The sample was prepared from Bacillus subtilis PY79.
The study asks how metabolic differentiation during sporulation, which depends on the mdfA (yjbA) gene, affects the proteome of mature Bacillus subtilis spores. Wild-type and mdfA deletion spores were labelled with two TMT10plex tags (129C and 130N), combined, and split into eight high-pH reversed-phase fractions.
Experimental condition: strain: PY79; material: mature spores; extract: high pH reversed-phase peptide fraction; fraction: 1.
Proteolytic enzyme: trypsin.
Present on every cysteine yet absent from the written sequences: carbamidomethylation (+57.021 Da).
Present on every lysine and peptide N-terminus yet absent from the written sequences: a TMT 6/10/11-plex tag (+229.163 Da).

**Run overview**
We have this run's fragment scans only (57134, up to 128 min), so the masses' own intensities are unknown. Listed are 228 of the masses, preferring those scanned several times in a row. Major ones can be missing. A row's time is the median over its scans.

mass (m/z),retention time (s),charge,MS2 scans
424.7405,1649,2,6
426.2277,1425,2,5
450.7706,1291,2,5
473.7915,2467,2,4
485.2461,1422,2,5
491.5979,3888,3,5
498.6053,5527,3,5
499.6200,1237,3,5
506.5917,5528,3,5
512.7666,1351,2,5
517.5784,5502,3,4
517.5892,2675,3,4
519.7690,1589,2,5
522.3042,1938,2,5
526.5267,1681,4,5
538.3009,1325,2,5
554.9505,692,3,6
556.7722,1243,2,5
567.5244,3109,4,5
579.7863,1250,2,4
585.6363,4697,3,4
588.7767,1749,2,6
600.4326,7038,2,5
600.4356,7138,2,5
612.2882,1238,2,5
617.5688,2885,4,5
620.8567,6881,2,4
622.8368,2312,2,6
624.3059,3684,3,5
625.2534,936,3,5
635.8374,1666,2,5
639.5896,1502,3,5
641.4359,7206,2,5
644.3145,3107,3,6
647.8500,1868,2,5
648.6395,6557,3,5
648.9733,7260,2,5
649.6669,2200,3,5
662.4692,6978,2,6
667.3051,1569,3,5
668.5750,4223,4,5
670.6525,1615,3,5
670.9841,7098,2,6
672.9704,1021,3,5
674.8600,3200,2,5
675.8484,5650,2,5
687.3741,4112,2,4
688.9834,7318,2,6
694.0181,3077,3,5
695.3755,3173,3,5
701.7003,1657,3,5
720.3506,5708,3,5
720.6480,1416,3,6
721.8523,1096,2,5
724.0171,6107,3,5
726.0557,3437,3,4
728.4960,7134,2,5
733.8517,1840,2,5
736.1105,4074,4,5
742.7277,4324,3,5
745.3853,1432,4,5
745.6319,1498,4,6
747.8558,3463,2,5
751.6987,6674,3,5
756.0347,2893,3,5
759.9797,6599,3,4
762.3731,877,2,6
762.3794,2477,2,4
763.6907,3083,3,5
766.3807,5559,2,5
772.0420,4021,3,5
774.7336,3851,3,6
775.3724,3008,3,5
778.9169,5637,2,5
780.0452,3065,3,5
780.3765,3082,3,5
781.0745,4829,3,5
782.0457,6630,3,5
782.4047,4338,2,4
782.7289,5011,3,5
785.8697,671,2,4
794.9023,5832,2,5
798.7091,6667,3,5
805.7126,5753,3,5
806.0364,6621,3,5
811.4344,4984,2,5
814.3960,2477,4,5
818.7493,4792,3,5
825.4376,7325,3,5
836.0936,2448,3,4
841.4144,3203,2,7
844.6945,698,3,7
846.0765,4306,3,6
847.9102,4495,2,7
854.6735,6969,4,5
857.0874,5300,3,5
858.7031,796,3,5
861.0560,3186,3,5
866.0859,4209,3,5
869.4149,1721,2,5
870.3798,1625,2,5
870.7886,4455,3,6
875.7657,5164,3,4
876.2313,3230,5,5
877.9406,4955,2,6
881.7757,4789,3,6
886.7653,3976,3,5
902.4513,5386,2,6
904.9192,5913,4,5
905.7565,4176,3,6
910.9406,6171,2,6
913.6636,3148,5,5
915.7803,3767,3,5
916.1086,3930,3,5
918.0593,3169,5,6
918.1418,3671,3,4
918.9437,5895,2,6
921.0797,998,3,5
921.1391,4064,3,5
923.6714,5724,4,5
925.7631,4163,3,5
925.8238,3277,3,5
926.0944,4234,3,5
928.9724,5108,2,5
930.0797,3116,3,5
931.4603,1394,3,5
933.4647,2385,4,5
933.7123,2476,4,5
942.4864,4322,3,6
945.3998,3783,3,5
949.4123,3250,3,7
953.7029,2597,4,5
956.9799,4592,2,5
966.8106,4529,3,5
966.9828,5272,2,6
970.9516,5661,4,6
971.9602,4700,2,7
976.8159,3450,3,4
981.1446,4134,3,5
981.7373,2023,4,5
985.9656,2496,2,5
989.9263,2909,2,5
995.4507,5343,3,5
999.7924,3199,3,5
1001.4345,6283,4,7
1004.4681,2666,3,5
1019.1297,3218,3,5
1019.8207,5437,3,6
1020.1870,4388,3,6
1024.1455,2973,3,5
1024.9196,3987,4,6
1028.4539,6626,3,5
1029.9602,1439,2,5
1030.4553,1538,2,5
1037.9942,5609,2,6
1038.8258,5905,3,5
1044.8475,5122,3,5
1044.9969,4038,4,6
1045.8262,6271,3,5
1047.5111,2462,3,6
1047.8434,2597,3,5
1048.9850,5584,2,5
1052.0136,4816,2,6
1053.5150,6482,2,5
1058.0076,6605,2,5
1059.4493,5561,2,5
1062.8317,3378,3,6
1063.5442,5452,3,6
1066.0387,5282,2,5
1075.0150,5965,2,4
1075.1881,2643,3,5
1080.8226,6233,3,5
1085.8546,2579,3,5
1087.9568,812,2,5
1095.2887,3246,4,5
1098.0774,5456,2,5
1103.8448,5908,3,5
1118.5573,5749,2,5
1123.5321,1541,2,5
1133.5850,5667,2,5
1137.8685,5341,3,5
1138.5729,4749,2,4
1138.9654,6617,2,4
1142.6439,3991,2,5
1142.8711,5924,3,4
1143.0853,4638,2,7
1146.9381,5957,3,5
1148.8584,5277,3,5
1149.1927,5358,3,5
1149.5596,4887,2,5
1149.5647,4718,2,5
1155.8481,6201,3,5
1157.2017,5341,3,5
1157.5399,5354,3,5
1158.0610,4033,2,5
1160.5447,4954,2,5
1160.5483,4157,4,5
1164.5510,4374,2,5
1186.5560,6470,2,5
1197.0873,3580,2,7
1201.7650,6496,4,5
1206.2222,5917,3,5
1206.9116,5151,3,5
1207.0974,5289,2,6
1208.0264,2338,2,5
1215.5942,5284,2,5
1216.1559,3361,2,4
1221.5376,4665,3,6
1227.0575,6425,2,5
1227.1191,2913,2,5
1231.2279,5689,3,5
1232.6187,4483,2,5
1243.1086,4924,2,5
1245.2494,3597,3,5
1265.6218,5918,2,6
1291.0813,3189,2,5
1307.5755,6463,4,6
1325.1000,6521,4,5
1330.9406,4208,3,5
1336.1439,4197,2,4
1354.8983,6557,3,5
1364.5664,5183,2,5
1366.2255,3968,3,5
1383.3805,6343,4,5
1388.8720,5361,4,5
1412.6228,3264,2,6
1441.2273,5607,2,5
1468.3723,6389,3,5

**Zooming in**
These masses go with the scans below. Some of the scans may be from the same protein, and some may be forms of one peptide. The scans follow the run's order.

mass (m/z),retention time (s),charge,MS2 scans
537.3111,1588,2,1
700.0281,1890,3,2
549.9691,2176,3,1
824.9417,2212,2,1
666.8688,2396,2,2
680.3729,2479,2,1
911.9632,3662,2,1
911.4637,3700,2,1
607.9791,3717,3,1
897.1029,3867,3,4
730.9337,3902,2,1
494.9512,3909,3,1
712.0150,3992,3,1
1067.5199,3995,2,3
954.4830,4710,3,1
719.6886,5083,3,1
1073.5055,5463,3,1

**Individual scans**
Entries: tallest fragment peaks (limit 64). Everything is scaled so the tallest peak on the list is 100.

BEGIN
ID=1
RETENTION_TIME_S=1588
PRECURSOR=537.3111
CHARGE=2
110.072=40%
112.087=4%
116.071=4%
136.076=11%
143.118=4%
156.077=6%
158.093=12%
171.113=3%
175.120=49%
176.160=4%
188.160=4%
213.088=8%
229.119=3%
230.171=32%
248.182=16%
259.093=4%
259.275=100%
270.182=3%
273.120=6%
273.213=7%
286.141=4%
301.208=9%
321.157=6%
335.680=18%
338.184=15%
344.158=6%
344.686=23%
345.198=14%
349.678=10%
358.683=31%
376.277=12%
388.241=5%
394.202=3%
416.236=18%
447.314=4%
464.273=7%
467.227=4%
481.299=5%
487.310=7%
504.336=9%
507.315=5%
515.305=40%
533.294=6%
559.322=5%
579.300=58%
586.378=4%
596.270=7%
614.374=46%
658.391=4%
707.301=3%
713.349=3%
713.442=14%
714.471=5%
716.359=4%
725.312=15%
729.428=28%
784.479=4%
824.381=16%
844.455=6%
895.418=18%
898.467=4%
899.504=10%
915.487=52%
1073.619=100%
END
ID: DAVVVADR
Confidence: 0.99
Not ruled out: n/a
Fragment ions:
* 112.09 = Imm-R-NH3
* 158.09 = y1-NH3
* 175.12 = y1
* 230.17 = cleaved tag
* 270.18 = internal AVV
* 273.12 = y2-NH3
* 286.14 = internal VAD
* 344.16 = y3-NH3
* 345.20 = b1
* 388.24 = a2
* 416.24 = b2
* 487.31 = a3
* 515.31 = b3
* 559.32 = y5
* 586.38 = a4
* 614.37 = b4
* 658.39 = y6
* 713.44 = b5
* 729.43 = y7
* 784.48 = b6
* 899.50 = b7
* 1073.62 = precursor

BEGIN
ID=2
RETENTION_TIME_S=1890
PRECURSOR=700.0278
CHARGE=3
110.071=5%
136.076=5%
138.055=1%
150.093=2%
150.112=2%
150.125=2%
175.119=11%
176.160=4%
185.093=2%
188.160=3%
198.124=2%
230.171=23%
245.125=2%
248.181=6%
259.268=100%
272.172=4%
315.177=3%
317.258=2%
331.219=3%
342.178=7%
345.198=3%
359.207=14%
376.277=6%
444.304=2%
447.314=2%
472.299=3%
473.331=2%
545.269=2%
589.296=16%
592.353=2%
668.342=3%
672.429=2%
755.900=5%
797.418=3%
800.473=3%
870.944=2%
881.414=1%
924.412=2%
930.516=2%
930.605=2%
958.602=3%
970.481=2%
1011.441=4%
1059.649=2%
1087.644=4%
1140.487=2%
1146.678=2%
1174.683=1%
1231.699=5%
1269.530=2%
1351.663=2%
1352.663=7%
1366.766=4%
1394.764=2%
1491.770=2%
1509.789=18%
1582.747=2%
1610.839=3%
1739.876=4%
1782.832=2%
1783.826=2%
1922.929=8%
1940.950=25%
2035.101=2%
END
ID: EIKEESGYDTEPSR
Confidence: 0.99
Not ruled out: n/a
Fragment ions:
* 136.08 = Imm-Y
* 175.12 = y1
* 230.17 = cleaved tag
* 245.13 = y2-NH3
* 331.22 = a1
* 342.18 = y3-NH3
* 444.30 = a2
* 472.30 = b2
* 589.30 = y5
* 924.41 = y8
* 930.61 = a4
* 958.60 = b4
* 1011.44 = y9
* 1059.65 = a5
* 1087.64 = b5
* 1140.49 = y10
* 1146.68 = a6
* 1174.68 = b6
* 1231.70 = b7
* 1269.53 = y11
* 1366.77 = a8
* 1394.76 = b8
* 1491.77 = b9-H2O
* 1509.79 = b9
* 1610.84 = b10
* 1739.88 = b11

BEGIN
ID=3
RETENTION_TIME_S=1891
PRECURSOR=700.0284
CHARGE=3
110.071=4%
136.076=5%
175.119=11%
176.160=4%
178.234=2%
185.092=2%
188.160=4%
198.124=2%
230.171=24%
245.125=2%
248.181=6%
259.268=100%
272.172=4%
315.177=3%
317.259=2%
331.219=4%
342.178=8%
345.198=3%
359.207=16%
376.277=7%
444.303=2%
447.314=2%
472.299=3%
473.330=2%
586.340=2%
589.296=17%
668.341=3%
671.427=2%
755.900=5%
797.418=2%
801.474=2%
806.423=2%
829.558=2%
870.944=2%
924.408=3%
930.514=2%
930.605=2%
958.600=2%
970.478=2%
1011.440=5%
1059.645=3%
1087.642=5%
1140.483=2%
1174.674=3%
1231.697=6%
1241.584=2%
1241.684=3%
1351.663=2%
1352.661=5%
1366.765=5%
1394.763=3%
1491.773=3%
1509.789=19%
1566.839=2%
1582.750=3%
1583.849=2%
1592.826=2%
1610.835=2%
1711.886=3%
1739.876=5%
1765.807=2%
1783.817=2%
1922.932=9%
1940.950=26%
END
The same precursor as scan 2 and at about the same time. Shared peaks include scan 2's b9, b10, b11, y1, y5, y8, y9 and y10.
ID: EIKEESGYDTEPSR
Confidence: 0.99
Not ruled out: n/a
Fragment ions:
* 136.08 = Imm-Y
* 175.12 = y1
* 230.17 = cleaved tag
* 245.13 = y2-NH3
* 331.22 = a1
* 342.18 = y3-NH3
* 444.30 = a2
* 472.30 = b2
* 589.30 = y5
* 829.56 = b3
* 924.41 = y8
* 930.61 = a4
* 958.60 = b4
* 1011.44 = y9
* 1059.65 = a5
* 1087.64 = b5
* 1140.48 = y10
* 1174.67 = b6
* 1231.70 = b7
* 1366.77 = a8
* 1394.76 = b8
* 1491.77 = b9-H2O
* 1509.79 = b9
* 1592.83 = b10-H2O
* 1610.84 = b10
* 1711.89 = a11
* 1739.88 = b11

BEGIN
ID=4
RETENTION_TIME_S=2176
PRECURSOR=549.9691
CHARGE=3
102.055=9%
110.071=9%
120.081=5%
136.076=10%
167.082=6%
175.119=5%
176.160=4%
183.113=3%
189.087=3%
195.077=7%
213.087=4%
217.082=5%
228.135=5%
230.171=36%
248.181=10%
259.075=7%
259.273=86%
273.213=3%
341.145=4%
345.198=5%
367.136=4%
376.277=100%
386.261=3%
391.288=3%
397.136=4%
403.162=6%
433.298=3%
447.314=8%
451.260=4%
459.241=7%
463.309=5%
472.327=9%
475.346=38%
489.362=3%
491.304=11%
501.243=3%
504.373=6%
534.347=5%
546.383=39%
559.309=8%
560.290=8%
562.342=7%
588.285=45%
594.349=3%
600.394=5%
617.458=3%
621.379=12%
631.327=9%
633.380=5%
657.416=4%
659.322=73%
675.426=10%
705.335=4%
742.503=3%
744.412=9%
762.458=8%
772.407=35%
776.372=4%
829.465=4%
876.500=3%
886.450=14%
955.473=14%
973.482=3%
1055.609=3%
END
ID: DNEALNSEAVK
Confidence: 0.99
Not ruled out: n/a
Fragment ions:
* 102.06 = Imm-E
* 189.09 = internal SE-CO
* 217.08 = internal SE
* 228.14 = internal LN
* 230.17 = cleaved tag
* 345.20 = b1
* 376.28 = y1
* 459.24 = b2
* 475.35 = y2
* 546.38 = y3
* 560.29 = a3
* 588.29 = b3
* 631.33 = a4
* 657.42 = y4-H2O
* 659.32 = b4
* 675.43 = y4
* 744.41 = a5
* 762.46 = y5
* 772.41 = b5
* 876.50 = y6
* 886.45 = b6
* 955.47 = b7-H2O
* 973.48 = b7

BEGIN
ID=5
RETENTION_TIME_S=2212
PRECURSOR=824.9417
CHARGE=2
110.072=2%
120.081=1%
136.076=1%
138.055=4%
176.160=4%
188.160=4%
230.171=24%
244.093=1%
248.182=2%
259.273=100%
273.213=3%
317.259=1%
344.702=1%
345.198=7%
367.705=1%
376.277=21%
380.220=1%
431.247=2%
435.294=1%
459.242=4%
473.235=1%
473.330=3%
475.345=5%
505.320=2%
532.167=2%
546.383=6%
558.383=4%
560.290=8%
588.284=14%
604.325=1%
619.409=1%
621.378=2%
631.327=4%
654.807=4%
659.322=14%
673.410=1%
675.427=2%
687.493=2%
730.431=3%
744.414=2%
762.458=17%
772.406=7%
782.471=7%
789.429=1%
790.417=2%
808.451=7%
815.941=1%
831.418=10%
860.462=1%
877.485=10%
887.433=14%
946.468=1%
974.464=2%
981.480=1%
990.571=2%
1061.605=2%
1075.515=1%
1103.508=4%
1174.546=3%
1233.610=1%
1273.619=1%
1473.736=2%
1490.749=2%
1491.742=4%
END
Against scan 4, this peptide measures about 0.98 Da heavier. Recurring here: scan 4's b3, b4, b5, y1, y2, y3, y4 and y5. Shifted by that mass: that scan's b6 to 887.43, b7 to 974.46, y6 to 877.49.
ID: DNEALN[Deamidated]SEAVK
Confidence: 0.99
Not ruled out: n/a
Fragment ions:
* 230.17 = cleaved tag
* 345.20 = b1
* 376.28 = y1
* 431.25 = a2
* 459.24 = b2
* 475.35 = y2
* 546.38 = y3
* 560.29 = a3
* 588.28 = b3
* 631.33 = a4
* 659.32 = b4
* 675.43 = y4
* 744.41 = a5
* 762.46 = y5
* 772.41 = b5
* 815.94 = precursor-H2O²⁺
* 860.46 = y6-NH3
* 877.49 = y6
* 887.43 = b6
* 946.47 = a7
* 974.46 = b7
* 990.57 = y7
* 1061.61 = y8
* 1075.52 = a8
* 1103.51 = b8
* 1174.55 = b9
* 1273.62 = b10

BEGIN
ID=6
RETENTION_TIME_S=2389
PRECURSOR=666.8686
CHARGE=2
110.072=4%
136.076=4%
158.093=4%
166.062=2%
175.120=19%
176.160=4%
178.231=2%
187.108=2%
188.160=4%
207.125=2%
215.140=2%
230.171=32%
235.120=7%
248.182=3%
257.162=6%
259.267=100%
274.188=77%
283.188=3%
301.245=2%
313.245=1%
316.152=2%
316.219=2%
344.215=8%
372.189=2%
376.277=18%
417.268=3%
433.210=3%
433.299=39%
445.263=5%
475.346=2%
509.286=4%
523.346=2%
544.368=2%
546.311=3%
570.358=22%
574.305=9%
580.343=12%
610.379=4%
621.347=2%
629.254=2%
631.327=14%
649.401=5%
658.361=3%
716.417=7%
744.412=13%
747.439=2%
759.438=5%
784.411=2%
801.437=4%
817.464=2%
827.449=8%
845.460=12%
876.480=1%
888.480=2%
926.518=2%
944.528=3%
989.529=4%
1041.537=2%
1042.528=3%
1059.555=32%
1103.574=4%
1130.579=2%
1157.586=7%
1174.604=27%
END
ID: NTEGLTVDVR
Confidence: 0.99
Not ruled out: n/a
Fragment ions:
* 158.09 = y1-NH3
* 175.12 = y1
* 215.14 = internal LT
* 230.17 = cleaved tag
* 257.16 = y2-NH3
* 274.19 = y2
* 316.15 = internal TVD
* 316.22 = a1
* 344.22 = b1
* 372.19 = y3-NH3
* 417.27 = a2
* 445.26 = b2
* 546.31 = a3
* 574.31 = b3
* 631.33 = b4
* 658.36 = precursor-NH3²⁺
* 716.42 = a5
* 744.41 = b5
* 759.44 = y7
* 817.46 = a6
* 827.45 = b6-H2O
* 845.46 = b6
* 888.48 = y8
* 926.52 = b7-H2O
* 944.53 = b7
* 989.53 = y9
* 1041.54 = b8-H2O
* 1042.53 = b8-NH3
* 1059.56 = b8

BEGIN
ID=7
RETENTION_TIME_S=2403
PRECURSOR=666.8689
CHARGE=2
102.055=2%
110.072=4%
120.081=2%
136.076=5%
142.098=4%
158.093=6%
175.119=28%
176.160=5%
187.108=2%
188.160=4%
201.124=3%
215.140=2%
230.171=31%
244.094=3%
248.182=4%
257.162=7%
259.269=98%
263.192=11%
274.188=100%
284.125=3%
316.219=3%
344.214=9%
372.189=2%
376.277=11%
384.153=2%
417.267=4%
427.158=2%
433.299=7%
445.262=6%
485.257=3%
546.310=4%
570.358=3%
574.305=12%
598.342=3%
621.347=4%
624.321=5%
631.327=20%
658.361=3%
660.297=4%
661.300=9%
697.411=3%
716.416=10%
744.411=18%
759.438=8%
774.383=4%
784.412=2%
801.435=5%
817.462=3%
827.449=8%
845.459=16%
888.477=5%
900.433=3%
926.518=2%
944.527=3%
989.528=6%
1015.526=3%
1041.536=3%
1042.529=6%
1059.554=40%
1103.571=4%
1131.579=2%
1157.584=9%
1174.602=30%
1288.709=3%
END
The same precursor as scan 6 and at about the same time. The peaks in common include that scan's b6, b7, b8, y1, y2, y7, y8 and y9.
ID: NTEGLTVDVR
Confidence: 0.99
Not ruled out: n/a
Fragment ions:
* 102.06 = Imm-E
* 158.09 = y1-NH3
* 175.12 = y1
* 201.12 = internal TV
* 215.14 = internal LT
* 230.17 = cleaved tag
* 257.16 = y2-NH3
* 274.19 = y2
* 316.22 = a1
* 344.21 = b1
* 372.19 = y3-NH3
* 417.27 = a2
* 445.26 = b2
* 546.31 = a3
* 574.31 = b3
* 631.33 = b4
* 658.36 = precursor-NH3²⁺
* 716.42 = a5
* 744.41 = b5
* 759.44 = y7
* 817.46 = a6
* 827.45 = b6-H2O
* 845.46 = b6
* 888.48 = y8
* 926.52 = b7-H2O
* 944.53 = b7
* 989.53 = y9
* 1041.54 = b8-H2O
* 1042.53 = b8-NH3
* 1059.55 = b8

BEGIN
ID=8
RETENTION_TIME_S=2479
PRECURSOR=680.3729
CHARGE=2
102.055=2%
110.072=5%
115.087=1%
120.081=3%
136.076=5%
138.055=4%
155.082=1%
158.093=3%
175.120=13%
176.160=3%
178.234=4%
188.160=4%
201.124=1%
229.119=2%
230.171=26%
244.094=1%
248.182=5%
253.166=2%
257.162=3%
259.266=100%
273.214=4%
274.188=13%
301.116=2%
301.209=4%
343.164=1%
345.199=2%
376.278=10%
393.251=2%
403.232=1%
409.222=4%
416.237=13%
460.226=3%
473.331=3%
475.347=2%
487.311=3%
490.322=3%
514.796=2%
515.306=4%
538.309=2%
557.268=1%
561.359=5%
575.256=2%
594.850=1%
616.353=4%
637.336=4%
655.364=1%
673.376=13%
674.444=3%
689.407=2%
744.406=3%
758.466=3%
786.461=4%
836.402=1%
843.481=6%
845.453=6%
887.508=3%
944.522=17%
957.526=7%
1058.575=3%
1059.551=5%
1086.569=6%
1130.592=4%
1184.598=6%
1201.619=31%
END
ID: ADVTGLGNEVR
Confidence: 0.99
Not ruled out: n/a
Fragment ions:
* 102.06 = Imm-E
* 158.09 = y1-NH3
* 175.12 = y1
* 230.17 = cleaved tag
* 257.16 = y2-NH3
* 273.21 = a1
* 274.19 = y2
* 301.12 = internal GNE
* 301.21 = b1
* 343.16 = internal NEV
* 403.23 = y3
* 416.24 = b2
* 487.31 = a3
* 515.31 = b3
* 557.27 = y5-NH3
* 616.35 = b4
* 655.36 = b5-H2O
* 673.38 = b5
* 744.41 = y7
* 758.47 = a6
* 786.46 = b6
* 843.48 = b7
* 845.45 = y8
* 944.52 = y9
* 957.53 = b8
* 1058.58 = a9
* 1059.55 = y10
* 1086.57 = b9

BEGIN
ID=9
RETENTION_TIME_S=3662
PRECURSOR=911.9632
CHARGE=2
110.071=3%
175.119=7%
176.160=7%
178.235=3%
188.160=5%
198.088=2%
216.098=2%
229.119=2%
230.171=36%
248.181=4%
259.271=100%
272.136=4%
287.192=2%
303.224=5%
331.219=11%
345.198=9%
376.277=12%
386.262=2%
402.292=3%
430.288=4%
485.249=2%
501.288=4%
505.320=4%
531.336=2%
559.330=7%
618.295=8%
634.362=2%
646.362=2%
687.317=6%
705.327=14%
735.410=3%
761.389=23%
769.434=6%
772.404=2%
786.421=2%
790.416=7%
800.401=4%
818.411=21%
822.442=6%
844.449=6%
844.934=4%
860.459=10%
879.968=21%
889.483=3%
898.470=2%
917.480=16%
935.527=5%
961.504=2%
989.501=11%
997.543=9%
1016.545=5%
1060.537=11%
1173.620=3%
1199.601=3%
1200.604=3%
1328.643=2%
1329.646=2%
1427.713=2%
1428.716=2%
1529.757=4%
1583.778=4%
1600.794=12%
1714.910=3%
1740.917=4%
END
ID: TVESDVEALM[Oxidation]NVNR at M+1
Confidence: 0.99
Not ruled out: n/a
Fragment ions:
* 175.12 = y1
* 230.17 = cleaved tag
* 272.14 = y2-NH3
* 303.22 = a1
* 331.22 = b1
* 402.29 = a2
* 430.29 = b2
* 485.25 = y4-NH3
* 531.34 = a3
* 559.33 = b3
* 646.36 = b4
* 761.39 = b5
* 769.43 = y7-CH4SO
* 860.46 = b6
* 961.50 = a7
* 989.50 = b7
* 997.54 = y9-CH4SO
* 1060.54 = b8
* 1173.62 = b9
* 1199.60 = y11-CH4SO
* 1200.60 = y11-CH4SO 13C
* 1328.64 = y12-CH4SO
* 1329.65 = y12-CH4SO 13C
* 1427.71 = y13-CH4SO
* 1428.72 = y13-CH4SO 13C

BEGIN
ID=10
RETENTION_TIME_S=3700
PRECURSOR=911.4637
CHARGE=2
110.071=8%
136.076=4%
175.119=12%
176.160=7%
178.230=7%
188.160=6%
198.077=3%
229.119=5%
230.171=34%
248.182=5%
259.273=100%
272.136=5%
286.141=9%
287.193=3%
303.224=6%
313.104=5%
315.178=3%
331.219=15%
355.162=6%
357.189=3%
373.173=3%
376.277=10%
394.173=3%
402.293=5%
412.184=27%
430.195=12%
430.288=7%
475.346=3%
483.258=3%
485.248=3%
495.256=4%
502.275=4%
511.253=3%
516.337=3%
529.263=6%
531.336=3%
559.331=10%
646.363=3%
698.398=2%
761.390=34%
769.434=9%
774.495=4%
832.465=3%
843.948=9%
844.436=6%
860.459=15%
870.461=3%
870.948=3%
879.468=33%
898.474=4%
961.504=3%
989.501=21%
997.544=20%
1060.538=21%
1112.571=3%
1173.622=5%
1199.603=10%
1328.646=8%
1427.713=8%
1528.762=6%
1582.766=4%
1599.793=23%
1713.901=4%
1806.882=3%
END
ID: TVESDVEALM[Oxidation]NVNR
Confidence: 0.99
Not ruled out: n/a
Fragment ions:
* 175.12 = y1
* 230.17 = cleaved tag
* 272.14 = y2-NH3
* 303.22 = a1
* 331.22 = b1
* 402.29 = a2
* 430.29 = b2
* 485.25 = y4-NH3
* 502.28 = y4
* 531.34 = a3
* 559.33 = b3
* 646.36 = b4
* 698.40 = y6-CH4SO
* 761.39 = b5
* 769.43 = y7-CH4SO
* 832.47 = a6
* 860.46 = b6
* 879.47 = precursor-CH4SO²⁺
* 898.47 = y8-CH4SO
* 961.50 = a7
* 989.50 = b7
* 997.54 = y9-CH4SO
* 1060.54 = b8
* 1112.57 = y10-CH4SO
* 1173.62 = b9
* 1199.60 = y11-CH4SO
* 1328.65 = y12-CH4SO
* 1427.71 = y13-CH4SO

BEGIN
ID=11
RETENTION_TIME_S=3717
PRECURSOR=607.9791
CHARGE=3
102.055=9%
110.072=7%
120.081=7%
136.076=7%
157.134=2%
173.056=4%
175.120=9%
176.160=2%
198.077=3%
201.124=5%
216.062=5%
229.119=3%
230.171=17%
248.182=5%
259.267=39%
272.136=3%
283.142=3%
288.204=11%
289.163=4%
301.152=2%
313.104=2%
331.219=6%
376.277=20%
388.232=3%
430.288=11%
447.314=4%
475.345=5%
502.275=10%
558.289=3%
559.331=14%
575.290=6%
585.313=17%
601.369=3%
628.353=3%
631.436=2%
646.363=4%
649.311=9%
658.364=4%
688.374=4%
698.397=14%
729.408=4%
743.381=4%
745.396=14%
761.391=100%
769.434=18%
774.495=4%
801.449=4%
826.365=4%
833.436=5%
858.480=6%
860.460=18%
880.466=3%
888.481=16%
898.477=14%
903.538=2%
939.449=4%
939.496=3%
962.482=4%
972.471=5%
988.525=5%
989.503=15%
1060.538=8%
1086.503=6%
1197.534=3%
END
The same neutral mass as scan 10, at another charge and at about the same time. The peaks in common include that scan's b3, b4, b5, b6, b7, b8, y1 and y4.
ID: TVESDVEALM[Oxidation]NVNR
Confidence: 0.99
Not ruled out: n/a
Fragment ions:
* 102.06 = Imm-E
* 175.12 = y1
* 201.12 = internal VE-CO
* 229.12 = internal VE
* 230.17 = cleaved tag
* 272.14 = y2-NH3
* 289.16 = y2
* 331.22 = b1
* 388.23 = y3
* 430.29 = b2
* 502.28 = y4
* 559.33 = b3
* 585.31 = y5-CH4SO
* 628.35 = b4-H2O
* 646.36 = b4
* 649.31 = y5
* 698.40 = y6-CH4SO
* 743.38 = b5-H2O
* 761.39 = b5
* 769.43 = y7-CH4SO
* 833.44 = y7
* 860.46 = b6
* 898.48 = y8-CH4SO
* 962.48 = y8
* 989.50 = b7
* 1060.54 = b8

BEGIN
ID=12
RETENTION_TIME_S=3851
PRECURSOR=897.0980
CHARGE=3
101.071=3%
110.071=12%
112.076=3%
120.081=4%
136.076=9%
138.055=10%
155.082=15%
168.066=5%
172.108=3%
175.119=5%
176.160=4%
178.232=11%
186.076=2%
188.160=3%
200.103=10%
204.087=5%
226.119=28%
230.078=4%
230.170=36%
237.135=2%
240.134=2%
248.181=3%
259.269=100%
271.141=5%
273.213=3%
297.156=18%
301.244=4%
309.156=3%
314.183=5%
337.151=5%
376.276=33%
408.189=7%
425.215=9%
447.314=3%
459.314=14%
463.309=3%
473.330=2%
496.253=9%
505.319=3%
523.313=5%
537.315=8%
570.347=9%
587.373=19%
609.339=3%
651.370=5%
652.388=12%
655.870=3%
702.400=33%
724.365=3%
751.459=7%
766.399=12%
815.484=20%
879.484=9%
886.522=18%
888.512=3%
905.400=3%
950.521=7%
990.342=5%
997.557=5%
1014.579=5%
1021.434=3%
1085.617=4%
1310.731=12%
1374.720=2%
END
ID: NEESSENGFDM[Oxidation]VDVHVFEK at M+3
Confidence: 0.80
Not ruled out: NEESSEN[Deamidated]GFDM[Oxidation]VDVHVFEK at M+2 0.05
A deamidated peptide is hard to tell from a heavier isotope of the unmodified one.
Fragment ions (best match):
* 110.07 = Imm-H
* 120.08 = Imm-F
* 230.17 = cleaved tag
* 376.28 = y1
* 505.32 = y2
* 652.39 = y3
* 751.46 = y4
* 888.51 = y5
* 905.40 = b6

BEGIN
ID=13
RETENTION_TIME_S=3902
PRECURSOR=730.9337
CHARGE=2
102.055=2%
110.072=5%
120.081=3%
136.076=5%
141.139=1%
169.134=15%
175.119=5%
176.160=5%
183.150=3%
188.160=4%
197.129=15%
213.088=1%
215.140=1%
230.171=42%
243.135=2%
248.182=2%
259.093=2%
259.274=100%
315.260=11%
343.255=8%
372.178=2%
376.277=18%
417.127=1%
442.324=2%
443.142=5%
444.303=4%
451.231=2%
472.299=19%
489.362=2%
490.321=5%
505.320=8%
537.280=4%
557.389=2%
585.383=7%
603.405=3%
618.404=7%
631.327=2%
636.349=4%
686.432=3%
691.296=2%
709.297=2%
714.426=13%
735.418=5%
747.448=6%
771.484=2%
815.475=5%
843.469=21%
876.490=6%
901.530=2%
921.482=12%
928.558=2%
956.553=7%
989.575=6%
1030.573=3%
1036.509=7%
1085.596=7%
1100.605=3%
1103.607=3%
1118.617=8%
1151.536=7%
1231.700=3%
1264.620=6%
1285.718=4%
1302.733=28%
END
ID: IELEEIEK
Confidence: 0.99
Not ruled out: n/a
Fragment ions:
* 102.06 = Imm-E
* 230.17 = cleaved tag
* 315.26 = a1
* 343.26 = b1
* 372.18 = internal ELE
* 376.28 = y1
* 444.30 = a2
* 472.30 = b2
* 505.32 = y2
* 557.39 = a3
* 585.38 = b3
* 618.40 = y3
* 686.43 = a4
* 714.43 = b4
* 747.45 = y4
* 815.48 = a5
* 843.47 = b5
* 876.49 = y5
* 928.56 = a6
* 956.55 = b6
* 989.58 = y6
* 1085.60 = b7
* 1100.61 = y7-H2O
* 1118.62 = y7

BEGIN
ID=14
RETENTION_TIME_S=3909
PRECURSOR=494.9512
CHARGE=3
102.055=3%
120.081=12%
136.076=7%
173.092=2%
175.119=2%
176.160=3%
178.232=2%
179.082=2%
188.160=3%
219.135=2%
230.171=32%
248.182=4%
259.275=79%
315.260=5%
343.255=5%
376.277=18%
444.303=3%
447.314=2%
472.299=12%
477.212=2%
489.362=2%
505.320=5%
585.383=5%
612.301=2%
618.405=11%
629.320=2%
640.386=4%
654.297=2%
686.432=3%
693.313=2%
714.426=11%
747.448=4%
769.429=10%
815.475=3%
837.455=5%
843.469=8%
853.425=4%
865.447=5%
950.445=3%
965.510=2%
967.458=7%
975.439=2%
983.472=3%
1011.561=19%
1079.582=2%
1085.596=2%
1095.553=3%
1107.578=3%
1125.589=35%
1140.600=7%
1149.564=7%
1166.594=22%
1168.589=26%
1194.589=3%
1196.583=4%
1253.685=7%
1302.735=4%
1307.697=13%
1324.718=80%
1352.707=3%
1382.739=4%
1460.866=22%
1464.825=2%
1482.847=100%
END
Relative to scan 13, this peptide measures about 21.98 Da heavier. Recurring here: that scan's b1, b2, b3, b4, y1, y2 and y3. Moved by the same mass: scan 13's b5 to 865.45, b7 to 1107.58, y4 to 769.43, y6 to 1011.56, y7 to 1140.60.
ID: IELEEIEK with a sodium ion in place of a proton (+21.982 Da) (unlocalised)
Confidence: 0.90
Not ruled out: n/a
Fragment ions:
* 102.06 = Imm-E
* 230.17 = cleaved tag
* 315.26 = a1
* 343.26 = b1
* 376.28 = y1
* 444.30 = a2
* 472.30 = b2
* 505.32 = y2
* 585.38 = b3
* 618.41 = y3
* 686.43 = a4
* 714.43 = b4
* 769.43 = y4
* 837.46 = a5
* 865.45 = b5
* 1011.56 = y6
* 1079.58 = a7
* 1107.58 = b7
* 1140.60 = y7
* 1482.85 = precursor

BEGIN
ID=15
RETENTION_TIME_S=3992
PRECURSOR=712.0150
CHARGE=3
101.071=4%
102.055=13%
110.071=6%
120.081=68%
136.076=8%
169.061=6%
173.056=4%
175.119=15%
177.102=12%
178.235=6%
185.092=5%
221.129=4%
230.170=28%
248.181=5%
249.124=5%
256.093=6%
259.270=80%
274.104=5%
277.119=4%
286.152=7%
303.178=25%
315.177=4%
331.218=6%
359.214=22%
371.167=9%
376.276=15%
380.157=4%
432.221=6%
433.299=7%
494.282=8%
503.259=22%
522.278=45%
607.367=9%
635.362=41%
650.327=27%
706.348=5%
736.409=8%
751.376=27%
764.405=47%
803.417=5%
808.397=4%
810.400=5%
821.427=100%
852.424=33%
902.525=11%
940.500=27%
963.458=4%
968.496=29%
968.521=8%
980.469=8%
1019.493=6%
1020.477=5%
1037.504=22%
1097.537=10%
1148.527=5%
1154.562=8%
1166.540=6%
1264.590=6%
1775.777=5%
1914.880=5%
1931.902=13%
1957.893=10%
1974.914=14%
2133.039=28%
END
ID: EYLEGFEGQTTFAEQR
Confidence: 0.99
Not ruled out: n/a
Fragment ions:
* 101.07 = Imm-Q
* 102.06 = Imm-E
* 120.08 = Imm-F
* 136.08 = Imm-Y
* 175.12 = y1
* 221.13 = internal TF-CO
* 230.17 = cleaved tag
* 249.12 = internal TF
* 277.12 = internal FE
* 286.15 = y2-NH3
* 303.18 = y2
* 331.22 = a1
* 359.21 = b1
* 432.22 = y3
* 494.28 = a2
* 503.26 = y4
* 522.28 = b2
* 607.37 = a3
* 635.36 = b3
* 650.33 = y5
* 706.35 = precursor-NH3³⁺
* 736.41 = a4
* 751.38 = y6
* 764.41 = b4
* 803.42 = b5-H2O
* 821.43 = b5
* 852.42 = y7
* 940.50 = a6
* 963.46 = y8-NH3
* 968.50 = b6
* 1019.49 = y9-H2O
* 1020.48 = y9-NH3
* 1037.50 = y9
* 1097.54 = b7
* 1148.53 = y10-H2O
* 1154.56 = b8
* 1166.54 = y10

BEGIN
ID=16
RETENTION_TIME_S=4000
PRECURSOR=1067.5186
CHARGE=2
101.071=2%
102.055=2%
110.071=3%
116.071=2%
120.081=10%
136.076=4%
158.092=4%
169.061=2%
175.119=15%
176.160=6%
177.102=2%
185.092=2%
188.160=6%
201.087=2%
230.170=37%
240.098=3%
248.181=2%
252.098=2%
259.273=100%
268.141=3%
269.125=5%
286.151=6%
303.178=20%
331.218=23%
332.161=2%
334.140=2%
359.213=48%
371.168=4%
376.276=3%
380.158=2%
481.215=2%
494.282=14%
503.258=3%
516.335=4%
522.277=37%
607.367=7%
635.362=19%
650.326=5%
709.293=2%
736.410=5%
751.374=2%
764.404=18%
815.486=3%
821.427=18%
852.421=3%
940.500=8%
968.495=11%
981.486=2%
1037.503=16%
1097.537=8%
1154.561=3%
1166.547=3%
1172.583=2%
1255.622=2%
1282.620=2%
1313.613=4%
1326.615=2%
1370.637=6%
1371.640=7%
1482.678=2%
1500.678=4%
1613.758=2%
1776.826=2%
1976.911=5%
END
Same neutral mass as scan 15, at another charge and at about the same time. Shared peaks include that scan's y1, y2, y4, y5, y6, y7, y9 and y10.
ID: EYLEGFEGQTTFAEQR
Confidence: 0.99
Not ruled out: n/a
Fragment ions:
* 101.07 = Imm-Q
* 102.06 = Imm-E
* 120.08 = Imm-F
* 136.08 = Imm-Y
* 158.09 = y1-NH3
* 175.12 = y1
* 201.09 = internal AE
* 230.17 = cleaved tag
* 286.15 = y2-NH3
* 303.18 = y2
* 331.22 = a1
* 334.14 = internal EGF
* 359.21 = b1
* 494.28 = a2
* 503.26 = y4
* 522.28 = b2
* 607.37 = a3
* 635.36 = b3
* 650.33 = y5
* 736.41 = a4
* 751.37 = y6
* 764.40 = b4
* 821.43 = b5
* 852.42 = y7
* 940.50 = a6
* 968.50 = b6
* 1037.50 = y9
* 1097.54 = b7
* 1154.56 = b8
* 1166.55 = y10
* 1282.62 = b9
* 1313.61 = y11
* 1370.64 = y12
* 1371.64 = y12 13C
* 1613.76 = b12-H2O

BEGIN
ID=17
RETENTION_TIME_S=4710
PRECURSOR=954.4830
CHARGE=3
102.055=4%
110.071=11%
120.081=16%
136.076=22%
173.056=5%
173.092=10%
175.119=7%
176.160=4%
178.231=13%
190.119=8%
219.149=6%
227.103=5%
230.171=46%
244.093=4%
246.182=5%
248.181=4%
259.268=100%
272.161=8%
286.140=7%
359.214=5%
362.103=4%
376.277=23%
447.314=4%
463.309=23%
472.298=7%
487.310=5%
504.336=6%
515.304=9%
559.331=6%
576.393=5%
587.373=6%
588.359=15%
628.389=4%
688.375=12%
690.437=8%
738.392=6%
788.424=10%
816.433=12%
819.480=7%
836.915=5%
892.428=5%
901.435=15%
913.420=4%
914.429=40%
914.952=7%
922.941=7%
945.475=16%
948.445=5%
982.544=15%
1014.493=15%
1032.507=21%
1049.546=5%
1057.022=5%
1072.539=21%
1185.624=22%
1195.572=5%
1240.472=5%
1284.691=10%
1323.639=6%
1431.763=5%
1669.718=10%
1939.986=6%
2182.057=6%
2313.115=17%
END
ID: ELSEQESYQLTDQVYENISK
Confidence: 0.99
Not ruled out: n/a
Fragment ions:
* 102.06 = Imm-E
* 136.08 = Imm-Y
* 230.17 = cleaved tag
* 359.21 = b1
* 376.28 = y1
* 463.31 = y2
* 472.30 = b2
* 559.33 = b3
* 576.39 = y3
* 688.38 = b4
* 690.44 = y4
* 816.43 = b5
* 819.48 = y5
* 945.48 = b6
* 982.54 = y6
* 1014.49 = b7-H2O
* 1032.51 = b7
* 1195.57 = b8
* 1323.64 = b9

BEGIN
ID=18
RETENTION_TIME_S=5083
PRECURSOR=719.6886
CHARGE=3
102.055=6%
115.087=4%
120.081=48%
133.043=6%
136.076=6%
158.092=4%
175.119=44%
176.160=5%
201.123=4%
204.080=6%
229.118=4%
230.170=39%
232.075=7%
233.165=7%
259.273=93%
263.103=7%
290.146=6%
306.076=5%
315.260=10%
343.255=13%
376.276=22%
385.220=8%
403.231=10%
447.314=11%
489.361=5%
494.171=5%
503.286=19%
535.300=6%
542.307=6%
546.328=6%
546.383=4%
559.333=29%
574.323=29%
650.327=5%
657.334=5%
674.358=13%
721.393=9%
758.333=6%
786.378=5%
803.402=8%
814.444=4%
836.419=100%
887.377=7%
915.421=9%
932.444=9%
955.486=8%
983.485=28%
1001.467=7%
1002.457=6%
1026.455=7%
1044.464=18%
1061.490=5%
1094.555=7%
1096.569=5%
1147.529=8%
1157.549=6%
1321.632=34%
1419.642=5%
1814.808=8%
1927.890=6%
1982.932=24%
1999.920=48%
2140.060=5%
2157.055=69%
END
ID: LCAFDFIEEEDRLDR
Confidence: 0.99
Not ruled out: n/a
Fragment ions:
* 102.06 = Imm-E
* 120.08 = Imm-F
* 133.04 = Imm-C(cam)
* 158.09 = y1-NH3
* 175.12 = y1
* 201.12 = internal LD-CO
* 204.08 = internal CA-CO
* 229.12 = internal LD
* 230.17 = cleaved tag
* 232.08 = internal CA
* 263.10 = internal FD
* 290.15 = y2
* 315.26 = a1
* 343.26 = b1
* 385.22 = y3-H2O
* 403.23 = y3
* 494.17 = internal CAFD
* 503.29 = b2
* 542.31 = y4-NH3
* 546.33 = a3
* 559.33 = y4
* 574.32 = b3
* 657.33 = y5-NH3
* 674.36 = y5
* 721.39 = b4
* 786.38 = y6-NH3
* 803.40 = y6
* 836.42 = b5
* 915.42 = y7-NH3
* 932.44 = y7
* 983.49 = b6
* 1044.46 = y8-NH3
* 1061.49 = y8
* 1096.57 = b7
* 1157.55 = y9-NH3
* 1321.63 = y10
* 1419.64 = y11-NH3
* 1814.81 = y14
* 1982.93 = b14
* 2157.06 = precursor

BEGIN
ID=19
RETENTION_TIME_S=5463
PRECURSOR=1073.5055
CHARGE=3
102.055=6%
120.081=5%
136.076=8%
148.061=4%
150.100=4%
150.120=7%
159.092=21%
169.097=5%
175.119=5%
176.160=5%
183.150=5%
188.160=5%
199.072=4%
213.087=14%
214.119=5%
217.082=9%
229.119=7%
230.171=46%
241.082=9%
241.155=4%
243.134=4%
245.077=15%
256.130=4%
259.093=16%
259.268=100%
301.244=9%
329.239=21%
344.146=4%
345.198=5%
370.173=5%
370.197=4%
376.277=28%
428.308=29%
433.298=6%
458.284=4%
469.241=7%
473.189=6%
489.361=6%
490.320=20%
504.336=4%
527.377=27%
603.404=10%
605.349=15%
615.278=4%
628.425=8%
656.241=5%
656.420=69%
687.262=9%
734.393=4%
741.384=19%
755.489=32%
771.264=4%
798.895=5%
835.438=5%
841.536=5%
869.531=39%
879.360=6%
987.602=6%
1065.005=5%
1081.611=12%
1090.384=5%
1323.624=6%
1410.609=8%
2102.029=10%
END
ID: DIFNM[Oxidation]NDEGEPASN[Deamidated]VIYDLTEN[Deamidated]NK
Confidence: 0.70
Not ruled out: DIFNM[Oxidation]NDEGEPASNVIYDLTEN[Deamidated]NK at M+1 0.05
A deamidated peptide is hard to tell from a heavier isotope of the unmodified one.
Fragment ions (best match):
* 102.06 = Imm-E
* 120.08 = Imm-F
* 136.08 = Imm-Y
* 230.17 = cleaved tag
* 345.20 = b1
* 376.28 = y1
* 458.28 = b2
* 490.32 = y2
* 605.35 = b3
* 734.39 = y4
* 835.44 = y5
* 1410.61 = b10

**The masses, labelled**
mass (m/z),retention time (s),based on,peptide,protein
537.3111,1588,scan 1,DAVVVADR,srfAC
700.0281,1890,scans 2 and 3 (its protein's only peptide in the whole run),EIKEESGYDTEPSR,yjhB (rests on one peptide)
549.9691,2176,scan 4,DNEALNSEAVK,srfAC
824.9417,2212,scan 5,DNEALN[Deamidated]SEAVK,srfAC
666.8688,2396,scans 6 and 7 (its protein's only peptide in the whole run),NTEGLTVDVR,thiI (rests on one peptide)
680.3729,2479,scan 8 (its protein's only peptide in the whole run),ADVTGLGNEVR,gerAC (rests on one peptide)
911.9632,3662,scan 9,TVESDVEALM[Oxidation]NVNR at M+1,srfAC
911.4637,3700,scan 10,TVESDVEALM[Oxidation]NVNR,srfAC
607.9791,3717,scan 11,TVESDVEALM[Oxidation]NVNR,srfAC
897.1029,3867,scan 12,NEESSENGFDM[Oxidation]VDVHVFEK at M+3 (uncertain),srfAC
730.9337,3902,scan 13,IELEEIEK,srfAC
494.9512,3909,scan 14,"IELEEIEK, carrying a sodium ion in place of a proton (+21.982 Da) at an undetermined site",srfAC
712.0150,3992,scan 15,EYLEGFEGQTTFAEQR,srfAC
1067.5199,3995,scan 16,EYLEGFEGQTTFAEQR,srfAC
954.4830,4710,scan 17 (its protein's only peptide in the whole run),ELSEQESYQLTDQVYENISK,rsbRA (rests on one peptide)
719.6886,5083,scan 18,LCAFDFIEEEDRLDR,srfAC
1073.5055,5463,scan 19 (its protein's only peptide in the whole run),DIFNM[Oxidation]NDEGEPASN[Deamidated]VIYDLTEN[Deamidated]NK (uncertain),"gerAC, if the peptide is right (rests on one peptide)"

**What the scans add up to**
- Scans 1, 4, 5, 9, 10, 11, 12, 13, 14, 15, 16 and 18: 7 peptides of Surfactin synthase subunit 3 (srfAC, Q08787). These scans cover residues 204-219, 365-383, 871-878, 888-895, 1086-1100 and 1161-1185 of its 1275 residues.